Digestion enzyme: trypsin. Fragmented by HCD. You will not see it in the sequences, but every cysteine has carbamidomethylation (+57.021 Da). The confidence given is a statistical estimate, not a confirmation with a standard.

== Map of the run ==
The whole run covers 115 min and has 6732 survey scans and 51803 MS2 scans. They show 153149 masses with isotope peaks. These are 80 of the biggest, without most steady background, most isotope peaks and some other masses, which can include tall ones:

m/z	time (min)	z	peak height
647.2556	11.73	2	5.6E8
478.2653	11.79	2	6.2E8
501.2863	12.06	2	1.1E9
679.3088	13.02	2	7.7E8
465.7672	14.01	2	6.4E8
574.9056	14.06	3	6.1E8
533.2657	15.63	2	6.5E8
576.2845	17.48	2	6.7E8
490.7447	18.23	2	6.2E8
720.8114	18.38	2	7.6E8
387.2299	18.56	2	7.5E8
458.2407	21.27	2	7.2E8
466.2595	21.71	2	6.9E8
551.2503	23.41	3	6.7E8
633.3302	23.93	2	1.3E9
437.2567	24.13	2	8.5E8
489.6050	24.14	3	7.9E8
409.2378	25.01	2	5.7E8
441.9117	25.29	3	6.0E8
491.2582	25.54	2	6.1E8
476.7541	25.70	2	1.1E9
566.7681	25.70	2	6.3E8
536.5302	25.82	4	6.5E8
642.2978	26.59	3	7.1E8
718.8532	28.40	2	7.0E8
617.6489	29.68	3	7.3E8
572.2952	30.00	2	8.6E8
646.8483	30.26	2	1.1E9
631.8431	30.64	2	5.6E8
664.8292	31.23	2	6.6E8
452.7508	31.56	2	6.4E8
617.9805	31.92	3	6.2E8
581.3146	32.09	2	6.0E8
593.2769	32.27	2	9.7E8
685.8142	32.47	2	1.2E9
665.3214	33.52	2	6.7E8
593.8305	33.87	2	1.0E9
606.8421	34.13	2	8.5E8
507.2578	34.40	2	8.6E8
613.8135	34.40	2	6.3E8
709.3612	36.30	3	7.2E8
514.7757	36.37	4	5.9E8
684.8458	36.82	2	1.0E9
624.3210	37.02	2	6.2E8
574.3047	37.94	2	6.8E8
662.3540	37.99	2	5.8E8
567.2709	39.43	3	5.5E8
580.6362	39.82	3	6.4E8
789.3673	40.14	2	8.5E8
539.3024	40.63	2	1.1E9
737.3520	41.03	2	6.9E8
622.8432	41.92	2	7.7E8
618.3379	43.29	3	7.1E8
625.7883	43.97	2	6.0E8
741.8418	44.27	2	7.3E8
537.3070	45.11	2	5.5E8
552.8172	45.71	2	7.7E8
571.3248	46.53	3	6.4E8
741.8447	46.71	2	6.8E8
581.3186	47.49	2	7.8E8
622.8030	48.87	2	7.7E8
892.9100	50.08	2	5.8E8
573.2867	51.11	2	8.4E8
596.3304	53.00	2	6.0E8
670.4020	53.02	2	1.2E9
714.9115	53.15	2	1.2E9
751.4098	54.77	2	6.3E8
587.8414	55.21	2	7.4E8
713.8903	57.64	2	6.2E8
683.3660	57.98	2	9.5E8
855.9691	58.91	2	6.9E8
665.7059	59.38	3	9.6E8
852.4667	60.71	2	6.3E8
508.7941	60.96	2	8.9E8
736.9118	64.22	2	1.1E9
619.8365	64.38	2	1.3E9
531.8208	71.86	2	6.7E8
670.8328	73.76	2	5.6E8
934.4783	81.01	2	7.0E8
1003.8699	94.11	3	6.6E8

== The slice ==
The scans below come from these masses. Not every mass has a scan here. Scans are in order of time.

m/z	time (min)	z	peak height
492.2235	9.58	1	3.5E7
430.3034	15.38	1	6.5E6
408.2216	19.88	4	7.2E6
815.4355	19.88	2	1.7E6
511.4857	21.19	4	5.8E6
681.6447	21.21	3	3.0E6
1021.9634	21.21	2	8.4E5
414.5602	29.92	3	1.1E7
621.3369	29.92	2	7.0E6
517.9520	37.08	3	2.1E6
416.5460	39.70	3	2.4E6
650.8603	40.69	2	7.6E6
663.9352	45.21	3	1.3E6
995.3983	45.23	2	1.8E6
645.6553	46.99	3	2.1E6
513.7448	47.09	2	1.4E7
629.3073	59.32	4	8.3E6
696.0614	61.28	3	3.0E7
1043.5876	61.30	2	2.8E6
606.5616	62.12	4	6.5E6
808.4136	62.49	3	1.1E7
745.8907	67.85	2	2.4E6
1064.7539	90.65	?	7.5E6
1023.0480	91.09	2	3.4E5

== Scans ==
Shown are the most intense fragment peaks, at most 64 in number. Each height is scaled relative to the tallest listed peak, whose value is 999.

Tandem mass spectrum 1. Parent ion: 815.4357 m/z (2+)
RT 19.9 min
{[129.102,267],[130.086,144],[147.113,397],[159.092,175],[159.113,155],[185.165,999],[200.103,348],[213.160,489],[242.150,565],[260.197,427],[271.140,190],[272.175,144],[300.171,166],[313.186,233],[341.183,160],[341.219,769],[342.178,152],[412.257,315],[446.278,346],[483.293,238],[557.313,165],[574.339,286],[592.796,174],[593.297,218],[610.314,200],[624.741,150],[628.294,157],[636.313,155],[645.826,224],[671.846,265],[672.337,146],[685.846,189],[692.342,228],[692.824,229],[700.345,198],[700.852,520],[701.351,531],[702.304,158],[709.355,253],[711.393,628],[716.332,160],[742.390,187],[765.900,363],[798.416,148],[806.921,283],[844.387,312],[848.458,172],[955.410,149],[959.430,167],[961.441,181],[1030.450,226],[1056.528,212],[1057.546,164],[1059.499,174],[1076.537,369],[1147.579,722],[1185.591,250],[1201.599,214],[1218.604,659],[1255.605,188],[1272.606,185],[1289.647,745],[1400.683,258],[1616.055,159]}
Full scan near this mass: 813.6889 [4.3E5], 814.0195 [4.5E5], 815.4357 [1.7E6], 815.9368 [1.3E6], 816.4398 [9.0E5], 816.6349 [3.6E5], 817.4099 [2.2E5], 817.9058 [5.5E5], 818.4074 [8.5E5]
Peak assignments: 185.17 -> a2, 341.22 -> b3, 1289.65 -> y11, 1147.58 -> y9, 1218.60 -> y10, 711.39 -> y5, 242.15 -> int. LQ, 701.35 -> y12-NH3++ M+1, 700.85 -> y12-NH3++, 213.16 -> b2, 260.20 -> y2, 147.11 -> y1, 1076.54 -> y8, 765.90 -> y13++, 200.10 -> int. QA, 446.28 -> y3, 412.26 -> b4, 574.34 -> y4, 806.92 -> p-NH3++, 129.10 -> y1-H2O, 1400.68 -> y12-NH3, 709.36 -> y12++, 483.29 -> b5, 313.19 -> int. LQA, 593.30 -> b11++ M+1, 1201.60 -> y10-NH3, 1056.53 -> b10, 271.14 -> int. QAA, 685.85 -> b12++, 742.39 -> b13++, 1272.61 -> y11-NH3, 159.09 -> immonium W, 1059.50 -> y8-NH3, 592.80 -> b11++, 848.46 -> y6, 300.17 -> int. WL, 557.31 -> y4-NH3, 342.18 -> int. QAAA, 130.09 -> y1-NH3, 272.18 -> int. WL-CO
Likeliest peptide: VLQAAANNHHQWLK (confidence 0.99)

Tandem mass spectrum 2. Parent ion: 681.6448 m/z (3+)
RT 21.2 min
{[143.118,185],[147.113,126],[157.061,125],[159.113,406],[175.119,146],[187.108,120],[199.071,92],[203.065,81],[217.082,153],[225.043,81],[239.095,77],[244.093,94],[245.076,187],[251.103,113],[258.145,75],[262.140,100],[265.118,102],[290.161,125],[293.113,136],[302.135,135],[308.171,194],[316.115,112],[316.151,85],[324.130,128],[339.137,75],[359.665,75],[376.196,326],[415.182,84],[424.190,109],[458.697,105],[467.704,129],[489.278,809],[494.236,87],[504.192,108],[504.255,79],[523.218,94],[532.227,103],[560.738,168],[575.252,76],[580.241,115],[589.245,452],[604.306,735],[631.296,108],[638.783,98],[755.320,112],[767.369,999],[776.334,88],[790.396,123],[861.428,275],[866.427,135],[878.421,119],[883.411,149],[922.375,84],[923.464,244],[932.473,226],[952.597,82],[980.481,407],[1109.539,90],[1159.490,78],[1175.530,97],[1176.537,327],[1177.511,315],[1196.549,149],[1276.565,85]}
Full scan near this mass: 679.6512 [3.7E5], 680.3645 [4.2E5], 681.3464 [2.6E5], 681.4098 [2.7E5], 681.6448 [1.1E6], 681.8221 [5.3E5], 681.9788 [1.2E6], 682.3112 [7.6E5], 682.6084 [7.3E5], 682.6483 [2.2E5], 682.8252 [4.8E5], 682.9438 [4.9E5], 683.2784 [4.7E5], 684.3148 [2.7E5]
Peak assignments: 767.37 -> y6, 489.28 -> y4, 604.31 -> y5, 589.25 -> b12++, 980.48 -> y9, 376.20 -> y3, 923.46 -> y8, 308.17 -> b3, 143.12 -> a2, 560.74 -> b11++, 217.08 -> int. SE, 1196.55 -> y11, 175.12 -> y1, 866.43 -> y7, 467.70 -> b9++, 324.13 -> int. HGE, 290.16 -> b3-H2O, 580.24 -> b12-H2O++, 424.19 -> b8++, 631.30 -> b6, 458.70 -> b9-H2O++, 532.23 -> b10++, 638.78 -> b13++, 244.09 -> int. EGG, 523.22 -> b10-H2O++, 199.07 -> int. SE-H2O, 494.24 -> b5, 1276.57 -> b13, 316.15 -> b6++, 415.18 -> b8-H2O++, 1159.49 -> b12-H2O, 359.67 -> b7++
Likeliest peptide: GIHGEHSESEGGVYDISNR (confidence 0.99)

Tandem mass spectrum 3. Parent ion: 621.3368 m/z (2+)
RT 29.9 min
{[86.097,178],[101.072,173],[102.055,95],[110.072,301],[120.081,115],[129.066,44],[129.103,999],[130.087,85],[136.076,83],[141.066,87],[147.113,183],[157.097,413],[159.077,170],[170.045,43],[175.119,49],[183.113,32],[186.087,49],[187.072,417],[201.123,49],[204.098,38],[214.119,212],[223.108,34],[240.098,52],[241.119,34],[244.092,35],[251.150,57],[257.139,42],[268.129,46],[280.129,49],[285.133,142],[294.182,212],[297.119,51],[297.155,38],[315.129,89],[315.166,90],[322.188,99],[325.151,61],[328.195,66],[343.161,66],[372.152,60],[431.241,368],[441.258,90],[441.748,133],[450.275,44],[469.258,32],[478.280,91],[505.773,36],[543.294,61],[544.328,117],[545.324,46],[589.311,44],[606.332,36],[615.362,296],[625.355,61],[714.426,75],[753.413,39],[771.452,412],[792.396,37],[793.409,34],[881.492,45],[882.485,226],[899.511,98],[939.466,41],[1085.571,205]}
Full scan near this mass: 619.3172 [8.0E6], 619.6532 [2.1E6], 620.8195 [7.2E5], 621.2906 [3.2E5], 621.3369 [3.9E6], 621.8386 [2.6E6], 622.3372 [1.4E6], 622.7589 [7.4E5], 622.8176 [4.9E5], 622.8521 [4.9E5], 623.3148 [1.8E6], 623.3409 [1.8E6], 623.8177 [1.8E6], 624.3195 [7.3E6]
Peak assignments: 129.10 -> a2, 187.07 -> int. GE, 157.10 -> b2, 771.45 -> y7, 431.24 -> y3, 110.07 -> immonium H, 615.36 -> y5, 882.49 -> y8-NH3, 294.18 -> y2, 214.12 -> b3, 1085.57 -> y10, 147.11 -> y1, 86.10 -> immonium L/I, 101.07 -> immonium Q, 159.08 -> int. GE-CO, 285.13 -> int. HF, 441.75 -> y8-NH3++, 544.33 -> y4, 120.08 -> immonium F, 322.19 -> int. ALH, 899.51 -> y8, 102.06 -> immonium E, 315.17 -> a4, 315.13 -> int. GEQ, 130.09 -> y1-NH3, 714.43 -> y6, 343.16 -> b4, 325.15 -> b4-H2O, 543.29 -> y10++, 372.15 -> int. GEQG, 251.15 -> int. LH, 297.12 -> int. GEQ-H2O, 186.09 -> int. QG, 257.14 -> int. HF-CO, 505.77 -> y9-H2O++, 469.26 -> int. ALHF
Likeliest peptide: GVGEQGVALHFK (confidence 0.99)

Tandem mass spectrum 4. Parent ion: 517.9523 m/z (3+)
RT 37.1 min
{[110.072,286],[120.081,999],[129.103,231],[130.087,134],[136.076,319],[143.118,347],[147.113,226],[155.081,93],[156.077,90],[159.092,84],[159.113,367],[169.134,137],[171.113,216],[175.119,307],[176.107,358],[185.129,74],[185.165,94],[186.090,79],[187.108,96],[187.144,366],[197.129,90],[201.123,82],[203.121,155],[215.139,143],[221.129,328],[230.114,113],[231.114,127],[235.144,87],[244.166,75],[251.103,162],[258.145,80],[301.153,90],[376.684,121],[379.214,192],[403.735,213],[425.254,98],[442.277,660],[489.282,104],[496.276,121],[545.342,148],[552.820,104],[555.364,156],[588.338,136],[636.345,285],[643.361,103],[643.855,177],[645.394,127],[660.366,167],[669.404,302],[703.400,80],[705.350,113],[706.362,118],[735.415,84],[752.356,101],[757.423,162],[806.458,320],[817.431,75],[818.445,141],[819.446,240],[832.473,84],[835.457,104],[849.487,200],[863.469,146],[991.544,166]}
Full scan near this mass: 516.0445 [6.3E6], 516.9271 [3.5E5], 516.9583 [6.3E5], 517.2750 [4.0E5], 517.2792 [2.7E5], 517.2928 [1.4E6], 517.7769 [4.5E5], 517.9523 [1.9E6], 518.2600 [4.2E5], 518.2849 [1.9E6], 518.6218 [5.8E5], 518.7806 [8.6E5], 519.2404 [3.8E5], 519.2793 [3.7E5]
Peak assignments: 120.08 -> immonium F, 442.28 -> y4, 221.13 -> a2, 806.46 -> y7, 175.12 -> y1, 669.40 -> y6, 110.07 -> immonium H, 403.74 -> y7++, 643.86 -> y12-NH3++, 991.54 -> y9, 555.36 -> y5, 588.34 -> y11++, 231.11 -> b2-H2O, 496.28 -> y9++, 552.82 -> y10++, 425.25 -> y4-NH3, 301.15 -> int. TQA
Likeliest peptide: FTQALGQHNIPGLR (confidence 0.99)

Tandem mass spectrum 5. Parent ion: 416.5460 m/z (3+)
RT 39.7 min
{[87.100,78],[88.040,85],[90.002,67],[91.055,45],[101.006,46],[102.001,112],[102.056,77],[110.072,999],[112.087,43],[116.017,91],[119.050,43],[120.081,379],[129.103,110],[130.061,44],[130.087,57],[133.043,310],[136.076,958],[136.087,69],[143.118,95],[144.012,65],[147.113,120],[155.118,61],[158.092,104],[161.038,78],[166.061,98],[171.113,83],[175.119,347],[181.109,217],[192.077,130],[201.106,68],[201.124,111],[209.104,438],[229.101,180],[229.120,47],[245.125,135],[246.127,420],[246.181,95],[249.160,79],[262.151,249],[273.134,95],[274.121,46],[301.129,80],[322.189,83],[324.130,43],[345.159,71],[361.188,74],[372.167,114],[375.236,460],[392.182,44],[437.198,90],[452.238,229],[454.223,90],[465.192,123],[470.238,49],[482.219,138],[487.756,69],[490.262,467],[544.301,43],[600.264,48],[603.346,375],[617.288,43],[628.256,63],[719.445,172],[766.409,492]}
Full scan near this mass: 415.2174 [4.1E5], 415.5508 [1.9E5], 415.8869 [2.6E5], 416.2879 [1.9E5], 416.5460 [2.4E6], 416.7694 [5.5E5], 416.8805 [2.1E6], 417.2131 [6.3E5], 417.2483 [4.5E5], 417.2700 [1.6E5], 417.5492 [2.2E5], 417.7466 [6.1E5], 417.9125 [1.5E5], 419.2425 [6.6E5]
Peak assignments: 110.07 -> immonium H, 136.08 -> immonium Y, 766.41 -> y6, 490.26 -> y4, 375.24 -> y3, 209.10 -> int. AH, 246.13 -> a2, 603.35 -> y5, 175.12 -> y1, 133.04 -> a1, 262.15 -> y2, 452.24 -> y7++, 181.11 -> int. AH-CO, 482.22 -> b4, 245.13 -> y2-NH3, 372.17 -> int. AHY, 201.12 -> int. LS, 158.09 -> y1-NH3, 273.13 -> int. HY-CO, 454.22 -> a4, 437.20 -> b7++, 88.04 -> immonium D, 322.19 -> int. LAH, 301.13 -> int. HY, 345.16 -> b3, 487.76 -> y8++, 229.12 -> int. LD, 274.12 -> b2, 392.18 -> int. YLD, 544.30 -> y9++, 112.09 -> immonium R-NH3
Likeliest peptide: CLAHYLDLSR (confidence 0.99)

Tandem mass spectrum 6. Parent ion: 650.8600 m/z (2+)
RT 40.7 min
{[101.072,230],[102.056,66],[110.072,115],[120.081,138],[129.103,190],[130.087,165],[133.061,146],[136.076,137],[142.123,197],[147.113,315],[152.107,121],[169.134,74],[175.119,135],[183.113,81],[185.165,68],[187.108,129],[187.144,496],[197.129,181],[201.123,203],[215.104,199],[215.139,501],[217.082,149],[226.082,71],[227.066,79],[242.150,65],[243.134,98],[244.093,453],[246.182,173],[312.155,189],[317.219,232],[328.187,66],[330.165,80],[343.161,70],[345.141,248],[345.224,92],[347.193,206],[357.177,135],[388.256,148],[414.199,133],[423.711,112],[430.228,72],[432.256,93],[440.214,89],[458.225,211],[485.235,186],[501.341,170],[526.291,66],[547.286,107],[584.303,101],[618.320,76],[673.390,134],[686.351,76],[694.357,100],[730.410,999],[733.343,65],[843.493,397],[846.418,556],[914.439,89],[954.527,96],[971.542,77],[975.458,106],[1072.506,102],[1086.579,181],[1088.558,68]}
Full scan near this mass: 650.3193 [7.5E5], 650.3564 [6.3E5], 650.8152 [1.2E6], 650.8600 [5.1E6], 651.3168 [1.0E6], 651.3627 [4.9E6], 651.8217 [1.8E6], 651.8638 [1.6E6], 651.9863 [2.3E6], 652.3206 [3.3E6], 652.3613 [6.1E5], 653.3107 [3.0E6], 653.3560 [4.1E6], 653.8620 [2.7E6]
Peak assignments: 730.41 -> y8, 215.14 -> b2, 187.14 -> a2, 244.09 -> int. DQ, 843.49 -> y9, 147.11 -> y1, 345.14 -> int. TDQ, 317.22 -> y3, 101.07 -> immonium Q, 458.23 -> b4, 129.10 -> y1-H2O, 312.16 -> b3-H2O, 197.13 -> b2-H2O, 1086.58 -> y11, 246.18 -> y2, 501.34 -> y5, 130.09 -> y1-NH3, 217.08 -> int. TD, 388.26 -> y4, 357.18 -> int. DQL, 673.39 -> y7, 414.20 -> int. DQLG, 954.53 -> y10-NH3, 440.21 -> b4-H2O, 330.17 -> b3, 430.23 -> a4, 343.16 -> int. LGGD, 242.15 -> int. QL
Likeliest peptide: LTDQLGGDLAAVK (confidence 0.99)

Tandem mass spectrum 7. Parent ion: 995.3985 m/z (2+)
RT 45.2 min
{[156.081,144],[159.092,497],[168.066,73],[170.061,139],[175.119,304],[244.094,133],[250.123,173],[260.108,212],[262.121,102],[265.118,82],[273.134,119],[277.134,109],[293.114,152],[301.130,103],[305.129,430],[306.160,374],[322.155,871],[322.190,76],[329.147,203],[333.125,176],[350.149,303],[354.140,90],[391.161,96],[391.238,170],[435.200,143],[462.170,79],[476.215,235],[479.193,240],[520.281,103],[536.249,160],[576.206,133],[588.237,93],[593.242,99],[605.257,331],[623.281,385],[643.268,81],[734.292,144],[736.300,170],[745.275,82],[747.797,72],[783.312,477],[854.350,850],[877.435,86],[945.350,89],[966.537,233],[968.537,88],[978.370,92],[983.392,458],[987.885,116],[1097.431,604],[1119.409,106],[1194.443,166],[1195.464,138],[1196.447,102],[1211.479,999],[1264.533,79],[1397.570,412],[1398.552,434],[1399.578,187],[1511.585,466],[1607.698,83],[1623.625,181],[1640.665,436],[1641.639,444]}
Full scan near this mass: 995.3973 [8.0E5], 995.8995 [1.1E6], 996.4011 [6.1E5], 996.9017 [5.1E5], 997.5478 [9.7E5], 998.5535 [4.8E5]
Peak assignments: 1211.48 -> y10, 322.16 -> a2, 854.35 -> y7, 1097.43 -> y9, 159.09 -> immonium W, 783.31 -> y6, 983.39 -> y8, 1397.57 -> y11, 623.28 -> y5, 306.16 -> y2, 175.12 -> y1, 350.15 -> b2, 479.19 -> b3, 1623.63 -> y13-NH3, 1194.44 -> y10-NH3, 536.25 -> y4, 293.11 -> int. YE, 435.20 -> y3, 244.09 -> int. EN, 576.21 -> b4-NH3, 273.13 -> int. NW-CO, 1119.41 -> b8-NH3, 301.13 -> int. NW, 593.24 -> b4, 265.12 -> int. YE-CO, 747.80 -> y12-NH3++
Likeliest peptide: WYENWNNEACSTEMR (confidence 0.99)

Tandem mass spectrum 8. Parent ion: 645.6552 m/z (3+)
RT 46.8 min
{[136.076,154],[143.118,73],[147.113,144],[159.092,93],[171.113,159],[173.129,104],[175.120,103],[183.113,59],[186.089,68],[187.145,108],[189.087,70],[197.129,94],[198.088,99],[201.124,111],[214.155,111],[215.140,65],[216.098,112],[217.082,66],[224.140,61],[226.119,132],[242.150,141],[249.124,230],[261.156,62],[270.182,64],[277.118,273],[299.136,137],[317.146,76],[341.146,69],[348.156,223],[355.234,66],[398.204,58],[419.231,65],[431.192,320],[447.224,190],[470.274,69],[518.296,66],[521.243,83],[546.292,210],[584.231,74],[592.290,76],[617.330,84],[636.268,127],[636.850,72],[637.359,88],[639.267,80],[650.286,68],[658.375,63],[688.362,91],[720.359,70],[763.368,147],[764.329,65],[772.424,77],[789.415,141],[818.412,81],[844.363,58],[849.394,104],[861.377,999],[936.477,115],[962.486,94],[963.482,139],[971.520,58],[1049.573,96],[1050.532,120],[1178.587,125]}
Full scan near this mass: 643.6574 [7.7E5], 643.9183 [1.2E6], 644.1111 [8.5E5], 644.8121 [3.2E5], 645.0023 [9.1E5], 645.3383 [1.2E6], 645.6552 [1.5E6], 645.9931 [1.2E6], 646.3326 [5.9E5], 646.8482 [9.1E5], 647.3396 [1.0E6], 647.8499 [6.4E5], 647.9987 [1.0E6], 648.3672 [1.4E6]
Peak assignments: 861.38 -> y7, 431.19 -> y7++, 277.12 -> b2, 249.12 -> a2, 348.16 -> b3, 546.29 -> b5, 447.22 -> b4, 147.11 -> y1, 299.14 -> int. TNT-H2O, 636.27 -> y5, 521.24 -> y4, 317.15 -> int. TNT, 584.23 -> int. PQDEN, 341.15 -> int. PQD, 518.30 -> a5, 764.33 -> y6, 419.23 -> a4, 270.18 -> int. AVV
Likeliest peptide: FEAVVVTNTIPQDENMK (confidence 0.99)
Likely interfering peptide: QLLFTAGADLNK/2 at m/z 645.86, with 242.15 -> b2, 261.16 -> y2, 355.23 -> b3, 617.33 -> y6, 688.36 -> y7, 789.42 -> y8, 936.48 -> y9

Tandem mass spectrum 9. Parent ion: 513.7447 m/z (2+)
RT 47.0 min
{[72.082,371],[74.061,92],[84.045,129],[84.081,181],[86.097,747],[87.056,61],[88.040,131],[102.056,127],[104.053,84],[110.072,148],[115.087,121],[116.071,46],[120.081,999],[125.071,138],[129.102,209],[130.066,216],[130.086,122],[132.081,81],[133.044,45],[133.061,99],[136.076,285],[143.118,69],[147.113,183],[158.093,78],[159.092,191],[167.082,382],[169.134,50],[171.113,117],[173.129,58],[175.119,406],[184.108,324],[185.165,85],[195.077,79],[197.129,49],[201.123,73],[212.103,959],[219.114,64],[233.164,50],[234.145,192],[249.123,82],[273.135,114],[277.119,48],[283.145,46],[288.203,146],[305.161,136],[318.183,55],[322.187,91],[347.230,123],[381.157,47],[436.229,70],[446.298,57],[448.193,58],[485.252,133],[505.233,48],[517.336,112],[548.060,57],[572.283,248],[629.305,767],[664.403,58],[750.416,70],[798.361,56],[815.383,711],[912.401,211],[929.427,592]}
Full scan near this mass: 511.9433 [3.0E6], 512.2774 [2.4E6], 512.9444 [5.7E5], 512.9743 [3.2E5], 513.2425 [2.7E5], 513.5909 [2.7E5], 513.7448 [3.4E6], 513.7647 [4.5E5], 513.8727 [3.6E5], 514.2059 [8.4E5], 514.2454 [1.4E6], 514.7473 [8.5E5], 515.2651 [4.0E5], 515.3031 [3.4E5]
Peak assignments: no ion series assigned
Likeliest peptide: not identified

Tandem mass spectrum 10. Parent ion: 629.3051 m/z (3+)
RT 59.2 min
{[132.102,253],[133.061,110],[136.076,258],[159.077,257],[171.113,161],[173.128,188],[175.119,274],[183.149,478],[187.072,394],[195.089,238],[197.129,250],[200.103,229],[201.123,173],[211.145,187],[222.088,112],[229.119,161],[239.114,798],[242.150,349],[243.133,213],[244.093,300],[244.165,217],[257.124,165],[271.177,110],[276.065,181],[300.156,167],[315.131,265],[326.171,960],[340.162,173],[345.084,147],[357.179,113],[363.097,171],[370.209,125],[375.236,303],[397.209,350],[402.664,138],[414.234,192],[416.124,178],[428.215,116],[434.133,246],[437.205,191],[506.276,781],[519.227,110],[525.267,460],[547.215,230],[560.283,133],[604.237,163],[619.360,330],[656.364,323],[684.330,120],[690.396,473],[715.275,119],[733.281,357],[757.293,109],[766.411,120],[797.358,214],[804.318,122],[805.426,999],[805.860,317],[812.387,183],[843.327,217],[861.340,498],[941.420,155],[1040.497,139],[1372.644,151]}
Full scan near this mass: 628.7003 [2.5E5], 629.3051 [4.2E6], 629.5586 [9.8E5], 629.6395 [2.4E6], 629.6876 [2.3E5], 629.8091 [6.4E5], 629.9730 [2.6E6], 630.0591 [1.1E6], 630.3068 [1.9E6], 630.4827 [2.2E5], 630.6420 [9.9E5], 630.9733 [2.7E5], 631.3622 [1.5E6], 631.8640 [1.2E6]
Peak assignments: 326.17 -> int. PID, 861.34 -> b9, 525.27 -> int. PIDAQ, 733.28 -> b7, 397.21 -> int. PIDA, 242.15 -> y2-H2O, 656.36 -> y6, 315.13 -> int. DAQ, 132.10 -> y1, 434.13 -> b4, 547.22 -> b5, 843.33 -> b9-H2O, 243.13 -> y2-NH3, 276.07 -> b2, 416.12 -> b4-H2O, 363.10 -> b3, 300.16 -> int. LGE, 257.12 -> int. GAQ, 604.24 -> b6, 345.08 -> b3-H2O, 370.21 -> int. LGAQ, 804.32 -> b8, 766.41 -> y7-H2O, 715.28 -> b7-H2O, 428.22 -> y4-H2O
Likeliest peptide: CDSALGEAGLGAQPIDAQI (confidence 0.99)
Likely interfering peptide: THTVTSGVAHGAFDNDVDALMSLR/4 at m/z 629.31, with 175.12 -> y1, 239.11 -> b2, 340.16 -> b3, 375.24 -> y3, 506.28 -> y4, 619.36 -> y5, 684.33 -> b7, 690.40 -> y6, 805.43 -> y7

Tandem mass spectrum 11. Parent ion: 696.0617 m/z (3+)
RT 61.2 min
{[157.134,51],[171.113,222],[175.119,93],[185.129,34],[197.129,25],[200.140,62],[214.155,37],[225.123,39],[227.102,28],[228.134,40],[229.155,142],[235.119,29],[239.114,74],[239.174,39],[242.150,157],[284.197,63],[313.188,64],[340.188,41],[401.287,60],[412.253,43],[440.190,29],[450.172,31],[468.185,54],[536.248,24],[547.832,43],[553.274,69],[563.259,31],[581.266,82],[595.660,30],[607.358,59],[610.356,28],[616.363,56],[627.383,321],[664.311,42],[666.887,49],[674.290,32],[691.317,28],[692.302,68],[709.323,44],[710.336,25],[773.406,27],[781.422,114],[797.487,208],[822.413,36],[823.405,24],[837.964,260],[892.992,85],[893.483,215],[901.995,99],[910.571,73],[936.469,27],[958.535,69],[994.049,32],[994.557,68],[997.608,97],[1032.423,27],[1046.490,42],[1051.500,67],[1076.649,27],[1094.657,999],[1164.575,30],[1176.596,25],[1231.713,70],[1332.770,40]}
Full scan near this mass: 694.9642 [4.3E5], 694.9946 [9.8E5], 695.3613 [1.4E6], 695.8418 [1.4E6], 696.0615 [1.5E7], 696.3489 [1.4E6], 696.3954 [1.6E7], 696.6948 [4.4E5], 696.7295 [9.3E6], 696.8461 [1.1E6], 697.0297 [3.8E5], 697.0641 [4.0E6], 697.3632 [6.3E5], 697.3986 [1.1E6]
Peak assignments: 1094.66 -> y10, 627.38 -> y5, 837.96 -> y15++, 171.11 -> b2, 893.48 -> y16-NH3++, 797.49 -> y7, 242.15 -> int. IQ, 781.42 -> y14++, 902.00 -> y16++, 997.61 -> y9, 175.12 -> y1, 892.99 -> y16-H2O++, 239.11 -> int. TH, 910.57 -> y8, 1231.71 -> y11, 958.54 -> y17++, 994.56 -> y18++ M+1, 313.19 -> int. AIQ, 284.20 -> b3, 200.14 -> int. LN-CO, 401.29 -> y3, 607.36 -> y11-H2O++, 616.36 -> y11++, 468.19 -> int. NDTH, 157.13 -> int. AI-CO, 666.89 -> y12++, 412.25 -> b4, 547.83 -> y10++, 340.19 -> int. IPE, 1332.77 -> y12, 228.13 -> int. LN, 214.16 -> int. IQ-CO, 185.13 -> int. AI, 994.05 -> y18++, 235.12 -> int. HP, 227.10 -> int. PE, 610.36 -> y5-NH3, 1076.65 -> y10-H2O, 1176.60 -> b11
Likeliest peptide: VAIQLNDTHPSIGIPELIR (confidence 0.99)

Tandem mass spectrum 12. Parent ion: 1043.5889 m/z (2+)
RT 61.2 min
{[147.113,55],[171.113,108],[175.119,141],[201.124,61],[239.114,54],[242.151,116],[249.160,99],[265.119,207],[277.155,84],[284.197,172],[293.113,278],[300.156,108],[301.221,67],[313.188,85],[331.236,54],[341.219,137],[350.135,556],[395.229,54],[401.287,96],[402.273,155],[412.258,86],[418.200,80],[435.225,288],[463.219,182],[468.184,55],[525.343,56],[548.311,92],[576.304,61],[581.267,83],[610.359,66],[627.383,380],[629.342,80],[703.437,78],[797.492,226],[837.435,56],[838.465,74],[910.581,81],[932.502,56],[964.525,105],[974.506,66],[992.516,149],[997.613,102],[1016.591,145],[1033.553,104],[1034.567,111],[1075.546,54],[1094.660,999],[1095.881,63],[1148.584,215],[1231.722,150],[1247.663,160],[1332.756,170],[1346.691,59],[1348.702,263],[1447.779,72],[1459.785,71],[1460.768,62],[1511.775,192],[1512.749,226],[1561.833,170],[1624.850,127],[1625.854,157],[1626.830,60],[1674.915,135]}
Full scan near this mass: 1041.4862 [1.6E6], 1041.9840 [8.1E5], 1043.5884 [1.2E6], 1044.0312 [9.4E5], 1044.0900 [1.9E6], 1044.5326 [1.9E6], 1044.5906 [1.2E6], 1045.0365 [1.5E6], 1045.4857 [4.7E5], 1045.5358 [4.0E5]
Same neutral mass as scan 11, at another charge and at about the same time. The peaks in common include scan 11's y3, y5, y7, y8, y9, y10, y11 and y12.
Peak assignments: 1094.66 -> y10, 627.38 -> y5, 797.49 -> y7, 284.20 -> b3, 1332.76 -> y12, 1561.83 -> y14, 1231.72 -> y11, 992.52 -> b9, 175.12 -> y1, 1674.92 -> y15, 242.15 -> int. IQ, 1034.57 -> p-H2O++, 171.11 -> b2, 964.53 -> a9, 997.61 -> y9, 401.29 -> y3, 412.26 -> b4, 313.19 -> int. AIQ, 910.58 -> y8, 1447.78 -> y13, 1459.79 -> b14, 974.51 -> b9-H2O, 610.36 -> y5-NH3, 201.12 -> int. SI, 1346.69 -> b13, 837.44 -> b8-H2O, 525.34 -> b5, 468.18 -> int. NDTH, 395.23 -> b4-NH3, 239.11 -> int. TH
Likeliest peptide: VAIQLNDTHPSIGIPELIR (confidence 0.99)
Likely interfering peptide: YEGILYTVDTNDSTIALAK/2 at m/z 1044.03, with 147.11 -> y1, 293.11 -> b2, 331.24 -> y3, 350.14 -> b3, 402.27 -> y4, 463.22 -> b4, 576.30 -> b5, 703.44 -> y7, 932.50 -> y9, 1033.55 -> y10, 1148.58 -> y11, 1348.70 -> y13, 1624.85 -> y15

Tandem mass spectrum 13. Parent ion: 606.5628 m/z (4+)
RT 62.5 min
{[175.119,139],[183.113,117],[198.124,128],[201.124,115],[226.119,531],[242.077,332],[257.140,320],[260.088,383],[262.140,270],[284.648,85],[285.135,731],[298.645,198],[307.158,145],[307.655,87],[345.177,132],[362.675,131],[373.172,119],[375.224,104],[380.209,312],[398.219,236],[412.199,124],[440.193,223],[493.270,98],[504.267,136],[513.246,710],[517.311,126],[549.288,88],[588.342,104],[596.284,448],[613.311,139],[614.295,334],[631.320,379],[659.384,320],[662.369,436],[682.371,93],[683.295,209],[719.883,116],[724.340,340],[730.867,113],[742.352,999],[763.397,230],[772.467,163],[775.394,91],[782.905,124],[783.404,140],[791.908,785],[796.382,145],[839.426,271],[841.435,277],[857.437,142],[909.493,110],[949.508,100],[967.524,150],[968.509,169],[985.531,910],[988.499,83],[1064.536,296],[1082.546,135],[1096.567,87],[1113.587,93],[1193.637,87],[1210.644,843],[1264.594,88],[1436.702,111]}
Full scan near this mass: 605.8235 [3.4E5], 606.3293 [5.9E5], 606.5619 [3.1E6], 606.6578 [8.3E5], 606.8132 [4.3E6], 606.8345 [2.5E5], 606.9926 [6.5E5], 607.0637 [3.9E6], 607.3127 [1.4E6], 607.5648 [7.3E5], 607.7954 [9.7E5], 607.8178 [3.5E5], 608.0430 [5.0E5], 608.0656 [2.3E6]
Peak assignments: 742.35 -> b6, 985.53 -> y8, 1210.64 -> y10, 791.91 -> y14++, 285.14 -> b2, 513.25 -> b4, 226.12 -> int. PQ, 596.28 -> b5-H2O, 662.37 -> y11++, 260.09 -> int. GSD, 724.34 -> b6-H2O, 614.30 -> b5, 242.08 -> int. GSD-H2O, 257.14 -> a2, 380.21 -> b3-H2O, 262.14 -> y2, 398.22 -> b3, 763.40 -> y13++, 298.65 -> b5-H2O++, 968.51 -> y8-NH3, 967.52 -> y8-H2O, 783.40 -> y14-H2O++ M+1, 504.27 -> y4, 362.68 -> b6-H2O++, 198.12 -> int. PQ-CO, 782.91 -> y14-H2O++, 373.17 -> int. GSDL, 719.88 -> y12++, 375.22 -> y3, 493.27 -> y8++, 1113.59 -> y9, 775.39 -> y6, 1096.57 -> y9-NH3
Likeliest peptide: HFLDTQVGSDLPQPIRDELDK (confidence 0.99)

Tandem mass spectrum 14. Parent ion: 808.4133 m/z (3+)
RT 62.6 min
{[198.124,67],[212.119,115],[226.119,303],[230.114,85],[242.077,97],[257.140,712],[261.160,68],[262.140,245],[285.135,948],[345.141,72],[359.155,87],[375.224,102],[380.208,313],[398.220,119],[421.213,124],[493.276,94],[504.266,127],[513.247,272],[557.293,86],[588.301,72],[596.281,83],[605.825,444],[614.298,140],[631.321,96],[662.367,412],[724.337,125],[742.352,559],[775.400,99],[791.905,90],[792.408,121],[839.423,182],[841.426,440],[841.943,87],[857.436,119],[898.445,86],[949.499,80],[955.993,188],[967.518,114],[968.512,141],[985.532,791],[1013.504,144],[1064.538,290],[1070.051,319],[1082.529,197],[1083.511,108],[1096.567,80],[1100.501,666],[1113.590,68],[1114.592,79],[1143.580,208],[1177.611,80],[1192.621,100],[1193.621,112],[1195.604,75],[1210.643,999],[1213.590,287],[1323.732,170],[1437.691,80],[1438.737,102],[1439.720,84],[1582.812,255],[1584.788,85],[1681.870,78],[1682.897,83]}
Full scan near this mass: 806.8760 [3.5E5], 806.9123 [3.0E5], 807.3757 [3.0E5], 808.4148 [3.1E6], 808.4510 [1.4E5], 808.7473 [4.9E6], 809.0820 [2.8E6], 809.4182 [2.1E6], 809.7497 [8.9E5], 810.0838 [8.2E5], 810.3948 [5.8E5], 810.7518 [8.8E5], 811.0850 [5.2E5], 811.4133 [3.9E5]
The same neutral mass as scan 13, in a different charge state and at about the same time. The peaks in common include scan 13's y4, y6, y8, y8++, y9, y10, y11++ and y14++.
Peak assignments: 1210.64 -> y10, 285.14 -> b2, 985.53 -> y8, 257.14 -> a2, 1100.50 -> b10, 742.35 -> b6, 605.83 -> y10++, 841.43 -> b7, 662.37 -> y11++, 1070.05 -> y19++, 380.21 -> b3-H2O, 226.12 -> int. PQ, 1213.59 -> b11, 513.25 -> b4, 1582.81 -> y14, 262.14 -> y2, 1143.58 -> y20++, 955.99 -> y17++, 1323.73 -> y11, 1013.50 -> y18++, 968.51 -> y8-NH3, 614.30 -> b5, 504.27 -> y4, 724.34 -> b6-H2O, 421.21 -> b7++, 792.41 -> y14++ M+1, 398.22 -> b3, 967.52 -> y8-H2O, 1193.62 -> y10-NH3, 1438.74 -> y12, 375.22 -> y3, 1192.62 -> y10-H2O, 775.40 -> y6, 493.28 -> y8++, 791.91 -> y14++, 359.16 -> int. VGSD, 557.29 -> y9++, 898.45 -> b8, 230.11 -> int. TQ, 596.28 -> b5-H2O, 1096.57 -> y9-NH3, 1114.59 -> y9 M+1, 1681.87 -> y15, 345.14 -> int. DTQ, 261.16 -> int. FL, 1113.59 -> y9, 198.12 -> int. PQ-CO
Likeliest peptide: HFLDTQVGSDLPQPIRDELDK (confidence 0.99)

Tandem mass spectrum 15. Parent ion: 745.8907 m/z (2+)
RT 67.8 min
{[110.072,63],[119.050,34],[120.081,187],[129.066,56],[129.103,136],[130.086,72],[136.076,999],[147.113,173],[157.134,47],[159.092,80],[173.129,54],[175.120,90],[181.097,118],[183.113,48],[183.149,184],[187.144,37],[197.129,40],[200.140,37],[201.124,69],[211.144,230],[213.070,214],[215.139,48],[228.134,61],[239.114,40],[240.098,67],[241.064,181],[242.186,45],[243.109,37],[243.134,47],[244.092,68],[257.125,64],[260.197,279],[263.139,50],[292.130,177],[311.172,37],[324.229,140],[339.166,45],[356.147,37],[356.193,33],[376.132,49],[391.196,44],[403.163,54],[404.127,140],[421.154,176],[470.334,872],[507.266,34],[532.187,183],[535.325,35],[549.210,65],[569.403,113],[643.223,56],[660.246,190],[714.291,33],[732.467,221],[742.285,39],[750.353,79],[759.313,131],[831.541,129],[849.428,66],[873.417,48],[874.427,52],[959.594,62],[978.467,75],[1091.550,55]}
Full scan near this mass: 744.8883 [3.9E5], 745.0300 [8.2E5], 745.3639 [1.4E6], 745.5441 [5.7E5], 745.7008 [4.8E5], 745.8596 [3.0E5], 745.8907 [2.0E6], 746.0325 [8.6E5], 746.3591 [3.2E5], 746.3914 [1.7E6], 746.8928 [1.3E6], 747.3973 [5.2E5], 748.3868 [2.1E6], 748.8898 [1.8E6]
Peak assignments: 136.08 -> immonium Y, 470.33 -> y4, 260.20 -> y2, 211.14 -> int. PI, 732.47 -> y6, 660.25 -> b5, 183.15 -> int. PI-CO, 532.19 -> b4, 421.15 -> b3, 147.11 -> y1, 324.23 -> int. PIL, 129.10 -> y1-H2O, 759.31 -> b6, 831.54 -> y7, 569.40 -> y5, 130.09 -> y1-NH3, 240.10 -> int. Q(-nh3)Q, 959.59 -> y8, 228.13 -> int. QV, 643.22 -> b5-NH3, 403.16 -> int. YQ(-nh3)Q, 263.14 -> int. VY, 242.19 -> y2-H2O, 339.17 -> int. Q(-nh3)QV, 391.20 -> int. QVY, 197.13 -> int. VP, 742.29 -> b6-NH3, 200.14 -> int. QV-CO
Likeliest peptide: CPYQ(-nh3)QVYVPILK (confidence 0.65); else something else (confidence 0.35)

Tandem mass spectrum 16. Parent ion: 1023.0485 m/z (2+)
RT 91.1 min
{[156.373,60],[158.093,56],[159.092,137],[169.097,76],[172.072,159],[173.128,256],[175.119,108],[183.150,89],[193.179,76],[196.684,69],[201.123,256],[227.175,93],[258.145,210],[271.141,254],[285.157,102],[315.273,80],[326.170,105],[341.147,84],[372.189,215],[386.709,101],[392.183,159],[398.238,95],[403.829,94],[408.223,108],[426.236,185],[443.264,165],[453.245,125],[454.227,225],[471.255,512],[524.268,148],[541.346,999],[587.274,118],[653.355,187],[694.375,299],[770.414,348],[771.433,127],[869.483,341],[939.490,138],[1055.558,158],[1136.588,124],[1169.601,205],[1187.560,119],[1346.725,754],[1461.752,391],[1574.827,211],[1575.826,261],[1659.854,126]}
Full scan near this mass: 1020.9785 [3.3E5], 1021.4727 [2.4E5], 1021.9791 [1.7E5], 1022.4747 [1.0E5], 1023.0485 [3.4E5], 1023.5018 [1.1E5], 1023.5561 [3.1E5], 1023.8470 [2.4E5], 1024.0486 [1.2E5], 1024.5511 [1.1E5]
Peak assignments: 1346.73 -> y12, 471.26 -> b5, 1461.75 -> y13, 694.38 -> y6, 1575.83 -> y14 M+1, 173.13 -> a2, 201.12 -> b2, 271.14 -> int. GNV, 454.23 -> b5-NH3, 372.19 -> b4, 1574.83 -> y14, 258.15 -> b3, 443.26 -> a5, 172.07 -> int. GN, 524.27 -> y4, 453.25 -> b5-H2O, 1136.59 -> y10, 326.17 -> int. IDP, 285.16 -> int. LGN
Likeliest peptide: SLGNVIDPLDVLDGITFEK (confidence 0.99)

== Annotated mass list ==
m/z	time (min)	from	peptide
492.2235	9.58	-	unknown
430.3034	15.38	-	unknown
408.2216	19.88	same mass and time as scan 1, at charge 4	VLQAAANNHHQWLK
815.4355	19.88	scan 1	VLQAAANNHHQWLK
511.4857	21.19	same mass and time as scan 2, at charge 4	GIHGEHSESEGGVYDISNR
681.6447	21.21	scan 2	GIHGEHSESEGGVYDISNR
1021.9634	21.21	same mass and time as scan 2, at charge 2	GIHGEHSESEGGVYDISNR
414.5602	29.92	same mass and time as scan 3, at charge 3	GVGEQGVALHFK
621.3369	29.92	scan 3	GVGEQGVALHFK
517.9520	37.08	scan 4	FTQALGQHNIPGLR
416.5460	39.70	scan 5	CLAHYLDLSR
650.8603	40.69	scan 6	LTDQLGGDLAAVK
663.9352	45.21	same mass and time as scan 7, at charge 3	WYENWNNEACSTEMR
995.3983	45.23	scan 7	WYENWNNEACSTEMR
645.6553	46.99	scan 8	FEAVVVTNTIPQDENMK
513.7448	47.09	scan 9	unknown
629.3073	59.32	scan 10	CDSALGEAGLGAQPIDAQI
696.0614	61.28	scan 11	VAIQLNDTHPSIGIPELIR
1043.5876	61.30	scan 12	VAIQLNDTHPSIGIPELIR
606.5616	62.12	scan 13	HFLDTQVGSDLPQPIRDELDK
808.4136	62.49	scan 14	HFLDTQVGSDLPQPIRDELDK
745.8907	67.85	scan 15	CPYQ(-nh3)QVYVPILK (uncertain)
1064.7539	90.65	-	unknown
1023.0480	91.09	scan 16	SLGNVIDPLDVLDGITFEK